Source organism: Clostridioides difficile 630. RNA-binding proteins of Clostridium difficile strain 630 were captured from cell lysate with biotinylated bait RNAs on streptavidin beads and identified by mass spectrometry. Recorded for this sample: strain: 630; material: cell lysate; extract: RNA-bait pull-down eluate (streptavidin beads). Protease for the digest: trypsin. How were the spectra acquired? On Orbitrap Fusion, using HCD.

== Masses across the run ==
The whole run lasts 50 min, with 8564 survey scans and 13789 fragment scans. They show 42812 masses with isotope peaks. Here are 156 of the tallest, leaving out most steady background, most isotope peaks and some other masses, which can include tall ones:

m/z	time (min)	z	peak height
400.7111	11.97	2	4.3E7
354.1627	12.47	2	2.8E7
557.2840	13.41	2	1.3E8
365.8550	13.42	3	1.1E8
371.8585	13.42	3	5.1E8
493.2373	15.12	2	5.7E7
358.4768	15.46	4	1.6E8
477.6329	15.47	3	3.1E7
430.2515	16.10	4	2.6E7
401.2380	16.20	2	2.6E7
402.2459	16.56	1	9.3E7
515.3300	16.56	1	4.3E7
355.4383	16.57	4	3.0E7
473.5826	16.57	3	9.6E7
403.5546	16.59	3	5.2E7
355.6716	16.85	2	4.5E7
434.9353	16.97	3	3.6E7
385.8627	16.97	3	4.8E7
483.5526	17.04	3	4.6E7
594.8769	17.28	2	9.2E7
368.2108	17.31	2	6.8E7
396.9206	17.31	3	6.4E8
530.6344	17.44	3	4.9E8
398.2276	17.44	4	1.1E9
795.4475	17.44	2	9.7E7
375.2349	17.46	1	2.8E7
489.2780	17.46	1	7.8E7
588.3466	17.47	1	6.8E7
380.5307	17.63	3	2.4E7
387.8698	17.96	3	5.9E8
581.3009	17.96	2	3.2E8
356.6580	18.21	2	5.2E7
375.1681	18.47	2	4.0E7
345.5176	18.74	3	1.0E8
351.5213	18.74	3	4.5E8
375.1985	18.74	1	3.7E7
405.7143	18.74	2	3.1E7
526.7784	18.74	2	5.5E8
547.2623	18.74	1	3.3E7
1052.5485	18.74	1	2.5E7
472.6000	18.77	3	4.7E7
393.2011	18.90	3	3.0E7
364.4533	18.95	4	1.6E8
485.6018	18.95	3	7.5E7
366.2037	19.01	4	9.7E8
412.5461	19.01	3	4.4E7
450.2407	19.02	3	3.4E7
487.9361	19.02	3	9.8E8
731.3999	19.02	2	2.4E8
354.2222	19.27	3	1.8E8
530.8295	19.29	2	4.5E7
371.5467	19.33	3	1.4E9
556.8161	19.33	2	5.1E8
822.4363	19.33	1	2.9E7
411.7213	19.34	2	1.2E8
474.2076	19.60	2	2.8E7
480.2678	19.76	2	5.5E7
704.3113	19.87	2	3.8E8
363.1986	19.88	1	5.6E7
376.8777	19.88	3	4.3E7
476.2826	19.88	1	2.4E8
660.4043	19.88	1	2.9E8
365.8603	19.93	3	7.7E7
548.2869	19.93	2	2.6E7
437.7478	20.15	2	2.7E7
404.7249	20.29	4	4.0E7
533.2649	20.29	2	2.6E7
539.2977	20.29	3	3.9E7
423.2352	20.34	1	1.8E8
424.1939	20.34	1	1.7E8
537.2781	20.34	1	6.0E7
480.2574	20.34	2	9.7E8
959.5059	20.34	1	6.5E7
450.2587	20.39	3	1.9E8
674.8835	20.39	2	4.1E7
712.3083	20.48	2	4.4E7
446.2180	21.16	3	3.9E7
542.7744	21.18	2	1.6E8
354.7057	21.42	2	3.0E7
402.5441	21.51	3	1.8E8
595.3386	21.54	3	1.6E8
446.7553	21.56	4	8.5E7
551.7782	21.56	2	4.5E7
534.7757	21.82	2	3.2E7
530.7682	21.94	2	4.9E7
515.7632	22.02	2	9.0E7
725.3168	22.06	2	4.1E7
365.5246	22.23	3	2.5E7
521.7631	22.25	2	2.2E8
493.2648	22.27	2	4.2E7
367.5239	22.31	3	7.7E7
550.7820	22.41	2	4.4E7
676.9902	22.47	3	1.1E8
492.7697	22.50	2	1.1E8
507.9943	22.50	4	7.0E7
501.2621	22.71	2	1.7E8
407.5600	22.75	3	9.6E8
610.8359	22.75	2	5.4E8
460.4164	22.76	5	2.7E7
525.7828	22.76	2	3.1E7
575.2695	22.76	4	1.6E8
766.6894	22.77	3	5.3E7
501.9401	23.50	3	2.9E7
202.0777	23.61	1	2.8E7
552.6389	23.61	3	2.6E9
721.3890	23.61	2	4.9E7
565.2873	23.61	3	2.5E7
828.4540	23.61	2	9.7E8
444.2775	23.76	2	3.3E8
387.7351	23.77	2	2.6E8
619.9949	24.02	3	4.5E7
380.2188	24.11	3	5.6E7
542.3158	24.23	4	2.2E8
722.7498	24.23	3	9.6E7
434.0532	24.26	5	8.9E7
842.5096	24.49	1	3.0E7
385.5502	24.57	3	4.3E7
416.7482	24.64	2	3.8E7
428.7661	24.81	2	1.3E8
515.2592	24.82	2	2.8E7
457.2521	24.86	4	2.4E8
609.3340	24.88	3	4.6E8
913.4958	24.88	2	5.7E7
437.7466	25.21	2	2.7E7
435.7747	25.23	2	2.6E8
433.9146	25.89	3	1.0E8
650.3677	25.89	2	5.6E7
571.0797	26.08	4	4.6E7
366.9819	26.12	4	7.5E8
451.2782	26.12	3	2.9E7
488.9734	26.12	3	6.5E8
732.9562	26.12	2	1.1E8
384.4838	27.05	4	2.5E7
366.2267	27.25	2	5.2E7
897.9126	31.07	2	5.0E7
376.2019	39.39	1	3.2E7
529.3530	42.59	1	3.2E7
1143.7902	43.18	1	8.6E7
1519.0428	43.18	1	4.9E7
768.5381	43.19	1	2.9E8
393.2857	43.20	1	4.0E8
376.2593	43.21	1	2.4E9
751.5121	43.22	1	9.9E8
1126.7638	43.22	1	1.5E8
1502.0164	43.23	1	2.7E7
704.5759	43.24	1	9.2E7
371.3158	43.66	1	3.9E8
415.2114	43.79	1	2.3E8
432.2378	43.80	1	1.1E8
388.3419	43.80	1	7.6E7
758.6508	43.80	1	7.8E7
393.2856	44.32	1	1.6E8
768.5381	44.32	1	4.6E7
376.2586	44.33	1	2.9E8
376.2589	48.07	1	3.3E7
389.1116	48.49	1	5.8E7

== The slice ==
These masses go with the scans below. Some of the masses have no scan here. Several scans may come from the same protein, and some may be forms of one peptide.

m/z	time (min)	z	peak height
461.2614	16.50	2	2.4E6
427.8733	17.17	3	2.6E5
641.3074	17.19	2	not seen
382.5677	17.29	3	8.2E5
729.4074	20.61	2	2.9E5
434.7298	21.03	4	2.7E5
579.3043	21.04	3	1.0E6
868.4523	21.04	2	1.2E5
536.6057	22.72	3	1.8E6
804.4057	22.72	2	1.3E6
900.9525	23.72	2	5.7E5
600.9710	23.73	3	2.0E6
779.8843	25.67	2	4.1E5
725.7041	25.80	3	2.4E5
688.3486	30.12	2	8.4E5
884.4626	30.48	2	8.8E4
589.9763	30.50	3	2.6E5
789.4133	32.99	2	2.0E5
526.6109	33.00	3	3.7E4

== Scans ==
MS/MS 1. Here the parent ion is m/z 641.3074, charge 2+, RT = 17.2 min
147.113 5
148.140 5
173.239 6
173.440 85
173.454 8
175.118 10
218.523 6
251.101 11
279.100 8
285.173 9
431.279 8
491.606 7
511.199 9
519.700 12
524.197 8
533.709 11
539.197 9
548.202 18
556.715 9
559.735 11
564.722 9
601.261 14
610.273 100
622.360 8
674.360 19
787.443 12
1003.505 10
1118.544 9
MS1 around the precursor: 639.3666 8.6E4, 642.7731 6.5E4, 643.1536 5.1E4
Candidate: YDDTINEQRK
Confidence: 99%
Protein: Protein translocase subunit SecA 2 (secA2, Q183M9)
Fragment matches:
- 147.113: y1 +K
- 431.279: y3 +QR
- 674.360: y5 +NE
- 787.443: y6 +I
- 1003.505: y8 +DT
- 1118.544: y9 +D
- 279.100: b2 +YD
- 559.735: b9-NH3 2+
- 251.101: a2

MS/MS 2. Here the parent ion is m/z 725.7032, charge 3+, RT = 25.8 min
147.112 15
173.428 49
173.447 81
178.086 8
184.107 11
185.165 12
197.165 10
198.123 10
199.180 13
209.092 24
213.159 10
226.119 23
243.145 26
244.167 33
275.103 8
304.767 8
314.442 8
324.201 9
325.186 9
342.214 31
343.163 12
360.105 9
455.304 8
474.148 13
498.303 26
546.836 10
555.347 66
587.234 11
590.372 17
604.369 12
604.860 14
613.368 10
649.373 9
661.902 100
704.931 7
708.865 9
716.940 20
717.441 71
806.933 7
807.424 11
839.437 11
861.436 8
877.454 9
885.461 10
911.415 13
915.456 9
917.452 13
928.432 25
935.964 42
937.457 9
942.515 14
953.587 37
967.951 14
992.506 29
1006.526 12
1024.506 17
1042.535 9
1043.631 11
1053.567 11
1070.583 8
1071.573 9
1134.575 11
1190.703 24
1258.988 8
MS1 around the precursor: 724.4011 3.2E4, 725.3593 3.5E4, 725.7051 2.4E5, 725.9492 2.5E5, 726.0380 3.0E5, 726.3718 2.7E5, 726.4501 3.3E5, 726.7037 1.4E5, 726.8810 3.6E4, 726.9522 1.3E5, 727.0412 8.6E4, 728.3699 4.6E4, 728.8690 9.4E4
Candidate: NKVLNDEDIQEDIQKM[+15.9949]VK
Confidence: 90%
Protein: Protein translocase subunit SecA 2 (secA2, Q183M9)
Fragment matches:
- 147.112: y1 +K
- 649.373: y5
- 325.186: y5 2+
- 1006.526: y8 +EDI
- 1134.575: y9 +Q
- 917.452: y15 2+
- 243.145: b2 +NK
- 342.214: b3 +V
- 455.304: b4 +L
- 928.432: b8
- 1070.583: y9-CH4SO
- 226.119: b2-NH3
- 324.201: b3-H2O
- 911.415: b8-NH3
- 1024.506: b9-NH3

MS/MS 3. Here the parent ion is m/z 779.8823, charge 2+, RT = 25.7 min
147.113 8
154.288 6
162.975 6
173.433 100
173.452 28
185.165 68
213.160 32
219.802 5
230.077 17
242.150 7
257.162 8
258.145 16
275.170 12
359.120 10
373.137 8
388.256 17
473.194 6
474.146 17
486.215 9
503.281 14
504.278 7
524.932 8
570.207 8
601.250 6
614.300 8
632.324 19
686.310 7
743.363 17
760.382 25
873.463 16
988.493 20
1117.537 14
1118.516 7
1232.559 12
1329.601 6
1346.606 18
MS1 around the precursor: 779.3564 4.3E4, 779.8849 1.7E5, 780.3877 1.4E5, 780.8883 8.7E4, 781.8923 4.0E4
Candidate: VLNDEDIQEDIQK
Confidence: 99%
Protein: Protein translocase subunit SecA 2 (secA2, Q183M9)
Fragment matches:
- 147.113: y1 +K
- 275.170: y2 +Q
- 388.256: y3 +I
- 503.281: y4 +D
- 632.324: y5 +E
- 760.382: y6 +Q
- 873.463: y7 +I
- 988.493: y8 +D
- 1117.537: y9 +E
- 1232.559: y10 +D
- 1346.606: y11 +N
- 213.160: b2 +VL
- 257.162: y2-H2O
- 258.145: y2-NH3
- 743.363: y6-NH3
- 185.165: a2
- 230.077: internal ND
- 242.150: internal IQ
- 359.120: internal NDE
- 373.137: internal QED
- 474.146: internal NDED
- 486.215: internal EDIQ

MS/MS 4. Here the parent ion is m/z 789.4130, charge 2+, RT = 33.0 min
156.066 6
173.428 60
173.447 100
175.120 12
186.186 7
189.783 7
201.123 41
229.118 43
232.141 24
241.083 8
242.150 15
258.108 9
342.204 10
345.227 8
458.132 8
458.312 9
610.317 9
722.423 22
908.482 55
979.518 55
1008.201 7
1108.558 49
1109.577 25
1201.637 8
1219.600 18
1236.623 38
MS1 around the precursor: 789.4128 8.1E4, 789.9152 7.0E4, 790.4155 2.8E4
Candidate: DIIQEAGETYLIGR
Confidence: 99%
Protein: Protein translocase subunit SecA 2 (secA2, Q183M9)
Fragment matches:
- 175.120: y1 +R
- 232.141: y2 +G
- 345.227: y3 +I
- 458.312: y4 +L
- 722.423: y6 +TY
- 908.482: y8 +GE
- 979.518: y9 +A
- 1108.558: y10 +E
- 1236.623: y11 +Q
- 229.118: b2 +DI
- 342.204: b3 +I
- 1219.600: y11-NH3
- 201.123: a2
- 242.150: internal IQ
- 258.108: internal QE

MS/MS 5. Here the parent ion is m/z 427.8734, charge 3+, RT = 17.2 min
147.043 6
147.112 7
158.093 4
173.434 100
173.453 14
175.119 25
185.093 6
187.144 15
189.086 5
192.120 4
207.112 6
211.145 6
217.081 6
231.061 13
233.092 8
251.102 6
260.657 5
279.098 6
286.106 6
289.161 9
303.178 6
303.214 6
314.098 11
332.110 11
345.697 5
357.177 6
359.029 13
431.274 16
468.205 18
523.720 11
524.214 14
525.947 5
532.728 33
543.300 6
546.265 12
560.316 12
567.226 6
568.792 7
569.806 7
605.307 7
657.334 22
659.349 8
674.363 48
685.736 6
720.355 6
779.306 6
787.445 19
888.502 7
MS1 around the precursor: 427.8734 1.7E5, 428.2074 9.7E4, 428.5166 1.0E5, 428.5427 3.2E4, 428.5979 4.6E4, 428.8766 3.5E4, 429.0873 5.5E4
The same neutral mass as scan 1, at another charge and at about the same time. The peaks in common include scan 1's b2, y1, y3, y5 and y6.
Candidate: YDDTINEQRK
Confidence: 99%
Protein: Protein translocase subunit SecA 2 (secA2, Q183M9)
Fragment matches:
- 147.112: y1 +K
- 303.214: y2 +R
- 431.274: y3 +Q
- 560.316: y4 +E
- 674.363: y5 +N
- 787.445: y6 +I
- 888.502: y7 +T
- 279.098: b2 +YD
- 657.334: y5-NH3
- 251.102: a2
- 314.098: internal DDT-H2O
- 332.110: internal DDT
- 357.177: internal INE

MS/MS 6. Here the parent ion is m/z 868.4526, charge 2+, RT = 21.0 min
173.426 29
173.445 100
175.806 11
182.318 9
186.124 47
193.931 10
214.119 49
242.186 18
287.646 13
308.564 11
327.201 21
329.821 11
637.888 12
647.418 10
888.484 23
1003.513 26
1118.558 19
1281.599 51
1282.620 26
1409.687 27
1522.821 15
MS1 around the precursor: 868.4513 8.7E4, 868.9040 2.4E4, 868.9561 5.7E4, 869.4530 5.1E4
Candidate: NVLKYDDTINEQRK
Confidence: 90%
Protein: Protein translocase subunit SecA 2 (secA2, Q183M9)
Fragment matches:
- 888.484: y7
- 1003.513: y8 +D
- 1118.558: y9 +D
- 1281.599: y10 +Y
- 1409.687: y11 +K
- 214.119: b2 +NV
- 327.201: b3 +L
- 186.124: a2
- 242.186: internal LK

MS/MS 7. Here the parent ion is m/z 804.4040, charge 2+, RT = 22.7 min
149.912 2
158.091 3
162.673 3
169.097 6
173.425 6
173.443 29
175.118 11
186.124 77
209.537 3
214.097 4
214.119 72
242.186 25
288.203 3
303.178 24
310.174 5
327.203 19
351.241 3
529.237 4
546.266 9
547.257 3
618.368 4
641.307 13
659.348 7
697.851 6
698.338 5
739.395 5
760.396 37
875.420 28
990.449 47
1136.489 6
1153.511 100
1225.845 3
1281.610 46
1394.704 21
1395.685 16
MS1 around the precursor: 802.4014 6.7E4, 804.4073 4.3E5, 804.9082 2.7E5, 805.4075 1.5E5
Against scan 6, this peptide measures about 128.10 Da lighter. Recurring here: that scan's b2 and b3. Moved by the same mass: that scan's y7 to 760.396 (y6 here), y8 to 875.420 (y7 here), y9 to 990.449 (y8 here), y10 to 1153.511 (y9 here), y11 to 1281.610 (y10 here).
Candidate: NVLKYDDTINEQR
Confidence: 99%
Protein: Protein translocase subunit SecA 2 (secA2, Q183M9)
Fragment matches:
- 175.118: y1 +R
- 303.178: y2 +Q
- 546.266: y4 +NE
- 659.348: y5 +I
- 760.396: y6 +T
- 875.420: y7 +D
- 990.449: y8 +D
- 1153.511: y9 +Y
- 1281.610: y10 +K
- 641.307: y10 2+
- 1394.704: y11 +L
- 697.851: y11 2+
- 214.119: b2 +NV
- 327.203: b3 +L
- 618.368: b5 +KY
- 158.091: y1-NH3
- 529.237: y4-NH3
- 1136.489: y9-NH3
- 310.174: b3-NH3
- 186.124: a2
- 242.186: internal LK

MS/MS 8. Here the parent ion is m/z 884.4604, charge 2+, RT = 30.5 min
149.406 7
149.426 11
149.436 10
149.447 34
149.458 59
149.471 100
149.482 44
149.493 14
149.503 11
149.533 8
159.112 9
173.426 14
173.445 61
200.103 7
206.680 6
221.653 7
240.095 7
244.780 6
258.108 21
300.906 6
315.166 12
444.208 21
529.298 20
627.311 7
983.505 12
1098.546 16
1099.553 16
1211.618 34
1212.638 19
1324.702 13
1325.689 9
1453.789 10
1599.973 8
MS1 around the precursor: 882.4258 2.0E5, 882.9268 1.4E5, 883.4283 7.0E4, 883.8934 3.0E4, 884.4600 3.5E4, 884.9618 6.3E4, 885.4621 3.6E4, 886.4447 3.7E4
Candidate: SVQEIIDSTYEISKR
Confidence: 90%
Protein: Protein translocase subunit SecA 2 (secA2, Q183M9)
Fragment matches:
- 983.505: y8
- 1098.546: y9 +D
- 1211.618: y10 +I
- 1324.702: y11 +I
- 315.166: b3 +SVQ
- 444.208: b4 +E
- 159.112: a2
- 1099.553: y9 M+1

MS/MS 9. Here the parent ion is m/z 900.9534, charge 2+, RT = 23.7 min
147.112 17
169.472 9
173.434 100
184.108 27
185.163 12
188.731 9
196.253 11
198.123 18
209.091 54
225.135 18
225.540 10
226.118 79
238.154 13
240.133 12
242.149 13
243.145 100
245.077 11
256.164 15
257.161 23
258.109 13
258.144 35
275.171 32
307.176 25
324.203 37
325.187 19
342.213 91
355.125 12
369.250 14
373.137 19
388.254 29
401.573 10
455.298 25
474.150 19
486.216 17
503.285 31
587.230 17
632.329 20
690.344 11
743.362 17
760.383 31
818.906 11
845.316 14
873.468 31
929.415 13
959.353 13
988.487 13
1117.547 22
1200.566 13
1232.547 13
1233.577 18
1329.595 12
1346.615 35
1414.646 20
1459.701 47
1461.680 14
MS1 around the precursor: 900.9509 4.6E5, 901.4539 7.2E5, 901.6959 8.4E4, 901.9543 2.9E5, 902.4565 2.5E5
Against scan 3, the neutral mass is about 242.14 Da heavier. Shared peaks include scan 3's y4, y5, y6, y7, y8, y9, y10 and y11. Shifted by that mass: that scan's b2 to 455.298 (b4 here).
Candidate: NKVLNDEDIQEDIQK
Confidence: 99%
Protein: Protein translocase subunit SecA 2 (secA2, Q183M9)
Fragment matches:
- 147.112: y1 +K
- 275.171: y2 +Q
- 388.254: y3 +I
- 503.285: y4 +D
- 632.329: y5 +E
- 760.383: y6 +Q
- 873.468: y7 +I
- 988.487: y8 +D
- 1117.547: y9 +E
- 1232.547: y10 +D
- 1346.615: y11 +N
- 1459.701: y12 +L
- 243.145: b2 +NK
- 342.213: b3 +V
- 455.298: b4 +L
- 257.161: y2-H2O
- 258.144: y2-NH3
- 743.362: y6-NH3
- 1329.595: y11-NH3
- 225.135: b2-H2O
- 226.118: b2-NH3
- 324.203: b3-H2O
- 325.187: b3-NH3
- 818.906: b14-H2O 2+
- 242.149: internal IQ
- 245.077: internal DE
- 258.109: internal QE
- 355.125: internal QED-H2O
- 373.137: internal QED
- 474.150: internal NDED
- 486.216: internal EDIQ

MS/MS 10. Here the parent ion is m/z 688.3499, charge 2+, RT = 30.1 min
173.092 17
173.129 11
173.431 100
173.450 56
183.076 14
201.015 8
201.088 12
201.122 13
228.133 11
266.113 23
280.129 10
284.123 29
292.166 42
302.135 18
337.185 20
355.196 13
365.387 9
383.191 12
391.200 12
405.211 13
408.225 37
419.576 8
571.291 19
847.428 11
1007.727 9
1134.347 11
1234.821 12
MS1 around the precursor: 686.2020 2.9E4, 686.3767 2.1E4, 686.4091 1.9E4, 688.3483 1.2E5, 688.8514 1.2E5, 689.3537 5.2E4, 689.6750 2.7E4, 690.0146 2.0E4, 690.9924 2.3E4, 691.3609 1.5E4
Candidate: EATVQYLYKFN
Confidence: 99%
Protein: Protein translocase subunit SecA 2 (secA2, Q183M9)
Fragment matches:
- 280.129: y2 +FN
- 408.225: y3 +K
- 571.291: y4 +Y
- 847.428: y6 +YL
- 201.088: b2 +EA
- 302.135: b3 +T
- 391.200: y3-NH3
- 183.076: b2-H2O
- 284.123: b3-H2O
- 383.191: b4-H2O
- 173.092: a2
- 405.211: internal QYL

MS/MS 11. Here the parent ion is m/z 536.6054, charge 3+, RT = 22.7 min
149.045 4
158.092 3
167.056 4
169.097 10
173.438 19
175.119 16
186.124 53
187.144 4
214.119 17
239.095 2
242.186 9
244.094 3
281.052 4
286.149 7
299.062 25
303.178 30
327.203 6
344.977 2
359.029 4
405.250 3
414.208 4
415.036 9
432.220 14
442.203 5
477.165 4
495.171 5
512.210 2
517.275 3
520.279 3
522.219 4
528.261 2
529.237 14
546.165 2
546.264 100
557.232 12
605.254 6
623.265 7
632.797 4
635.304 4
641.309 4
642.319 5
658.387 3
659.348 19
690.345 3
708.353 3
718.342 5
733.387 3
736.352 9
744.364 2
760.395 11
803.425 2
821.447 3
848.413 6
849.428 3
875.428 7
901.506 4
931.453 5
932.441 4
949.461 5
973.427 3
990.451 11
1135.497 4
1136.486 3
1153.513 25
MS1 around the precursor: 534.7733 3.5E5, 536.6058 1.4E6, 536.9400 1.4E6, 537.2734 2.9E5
The same neutral mass as scan 7, at another charge and at about the same time. The peaks in common include scan 7's y2, y4, y5, y6, y7, y8, y9 and y10 2+.
Candidate: NVLKYDDTINEQR
Confidence: 99%
Protein: Protein translocase subunit SecA 2 (secA2, Q183M9)
Fragment matches:
- 175.119: y1 +R
- 303.178: y2 +Q
- 432.220: y3 +E
- 546.264: y4 +N
- 659.348: y5 +I
- 760.395: y6 +T
- 875.428: y7 +D
- 990.451: y8 +D
- 1153.513: y9 +Y
- 641.309: y10 2+ +K
- 214.119: b2 +NV
- 327.203: b3 +L
- 733.387: b6 +KYD
- 848.413: b7 +D
- 949.461: b8 +T
- 158.092: y1-NH3
- 286.149: y2-NH3
- 414.208: y3-H2O
- 529.237: y4-NH3
- 642.319: y5-NH3
- 973.427: y8-NH3
- 1135.497: y9-H2O
- 1136.486: y9-NH3
- 632.797: y10-NH3 2+
- 931.453: b8-H2O
- 932.441: b8-NH3
- 186.124: a2
- 242.186: internal LK
- 244.094: internal NE
- 405.250: internal LKY
- 495.171: internal YDDT
- 520.279: internal LKYD
- 522.219: internal KYDD

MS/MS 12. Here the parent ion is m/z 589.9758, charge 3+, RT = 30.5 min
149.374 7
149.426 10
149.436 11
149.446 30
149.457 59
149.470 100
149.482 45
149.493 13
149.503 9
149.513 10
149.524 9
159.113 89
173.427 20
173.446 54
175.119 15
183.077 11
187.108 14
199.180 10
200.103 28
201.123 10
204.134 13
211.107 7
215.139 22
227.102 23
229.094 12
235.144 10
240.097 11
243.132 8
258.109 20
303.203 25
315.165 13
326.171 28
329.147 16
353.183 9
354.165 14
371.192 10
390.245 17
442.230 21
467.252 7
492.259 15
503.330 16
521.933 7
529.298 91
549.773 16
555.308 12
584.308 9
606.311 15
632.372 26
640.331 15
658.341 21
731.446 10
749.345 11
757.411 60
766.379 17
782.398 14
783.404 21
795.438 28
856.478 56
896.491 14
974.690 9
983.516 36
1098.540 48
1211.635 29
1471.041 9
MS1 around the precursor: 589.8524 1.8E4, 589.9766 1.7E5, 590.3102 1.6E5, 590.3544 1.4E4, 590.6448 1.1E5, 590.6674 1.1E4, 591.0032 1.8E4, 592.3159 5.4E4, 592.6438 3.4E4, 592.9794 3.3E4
Same neutral mass as scan 8, in a different charge state and at about the same time. Recurring here: scan 8's b3, y8, y9 and y10.
Candidate: SVQEIIDSTYEISKR
Confidence: 99%
Protein: Protein translocase subunit SecA 2 (secA2, Q183M9)
Fragment matches:
- 175.119: y1 +R
- 390.245: y3 +SK
- 503.330: y4 +I
- 632.372: y5 +E
- 795.438: y6 +Y
- 896.491: y7 +T
- 983.516: y8 +S
- 492.259: y8 2+
- 1098.540: y9 +D
- 549.773: y9 2+
- 1211.635: y10 +I
- 606.311: y10 2+
- 187.108: b2 +SV
- 315.165: b3 +Q
- 782.398: y13-H2O 2+
- 159.113: a2
- 353.183: internal QEI-H2O
- 371.192: internal QEI

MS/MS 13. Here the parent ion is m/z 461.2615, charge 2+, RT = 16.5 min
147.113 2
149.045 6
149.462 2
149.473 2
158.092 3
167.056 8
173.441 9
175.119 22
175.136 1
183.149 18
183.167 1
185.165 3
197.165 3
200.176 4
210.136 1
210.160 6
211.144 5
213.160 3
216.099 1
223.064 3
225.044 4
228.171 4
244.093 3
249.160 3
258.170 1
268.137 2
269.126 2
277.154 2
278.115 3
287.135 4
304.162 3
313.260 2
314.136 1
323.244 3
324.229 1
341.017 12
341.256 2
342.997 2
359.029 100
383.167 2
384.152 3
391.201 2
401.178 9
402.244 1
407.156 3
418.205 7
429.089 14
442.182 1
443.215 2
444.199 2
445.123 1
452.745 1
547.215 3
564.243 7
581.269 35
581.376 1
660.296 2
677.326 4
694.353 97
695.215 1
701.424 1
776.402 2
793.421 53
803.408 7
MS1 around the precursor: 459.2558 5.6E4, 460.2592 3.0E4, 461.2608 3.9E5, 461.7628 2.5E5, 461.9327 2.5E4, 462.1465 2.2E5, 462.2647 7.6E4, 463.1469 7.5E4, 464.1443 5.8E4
Candidate: KVIYNER
Confidence: 99%
Protein: Protein translocase subunit SecA 2 (secA2, Q183M9)
Fragment matches:
- 175.119: y1 +R
- 304.162: y2 +E
- 418.205: y3 +N
- 581.269: y4 +Y
- 694.353: y5 +I
- 793.421: y6 +V
- 228.171: b2 +KV
- 341.256: b3 +I
- 158.092: y1-NH3
- 287.135: y2-NH3
- 401.178: y3-NH3
- 564.243: y4-NH3
- 677.326: y5-NH3
- 776.402: y6-NH3
- 210.160: b2-H2O
- 211.144: b2-NH3
- 323.244: b3-H2O
- 324.229: b3-NH3
- 200.176: a2
- 313.260: a3
- 452.745: precursor-NH3 2+
- 185.165: internal VI-CO
- 213.160: internal VI
- 216.099: internal NE-CO
- 244.093: internal NE
- 249.160: internal IY-CO
- 277.154: internal IY
- 278.115: internal YN
- 391.201: internal IYN
- 407.156: internal YNE

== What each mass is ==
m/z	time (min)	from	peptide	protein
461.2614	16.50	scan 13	KVIYNER	secA2
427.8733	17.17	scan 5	YDDTINEQRK	secA2
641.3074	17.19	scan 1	YDDTINEQRK	secA2
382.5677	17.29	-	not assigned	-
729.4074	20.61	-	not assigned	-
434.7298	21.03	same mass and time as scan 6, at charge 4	NVLKYDDTINEQRK	secA2
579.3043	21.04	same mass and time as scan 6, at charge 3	NVLKYDDTINEQRK	secA2
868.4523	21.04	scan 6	NVLKYDDTINEQRK	secA2
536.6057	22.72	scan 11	NVLKYDDTINEQR	secA2
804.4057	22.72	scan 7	NVLKYDDTINEQR	secA2
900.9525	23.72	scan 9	NKVLNDEDIQEDIQK	secA2
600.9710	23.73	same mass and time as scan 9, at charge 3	NKVLNDEDIQEDIQK	secA2
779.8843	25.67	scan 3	VLNDEDIQEDIQK	secA2
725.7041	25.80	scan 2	NKVLNDEDIQEDIQKM[+15.9949]VK	secA2
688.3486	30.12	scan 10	EATVQYLYKFN	secA2
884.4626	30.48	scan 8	SVQEIIDSTYEISKR	secA2
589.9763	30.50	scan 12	SVQEIIDSTYEISKR	secA2
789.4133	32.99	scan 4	DIIQEAGETYLIGR	secA2
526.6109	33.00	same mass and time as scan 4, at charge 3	DIIQEAGETYLIGR	secA2

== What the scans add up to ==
- Scans 1, 2, 3, 4, 5, 6, 7, 8, 9, 10, 11, 12 and 13: 10 peptides of Protein translocase subunit SecA 2 (secA2, Q183M9). These scans cover residues 601-652, 682-696 and 771-781 of its 781 residues.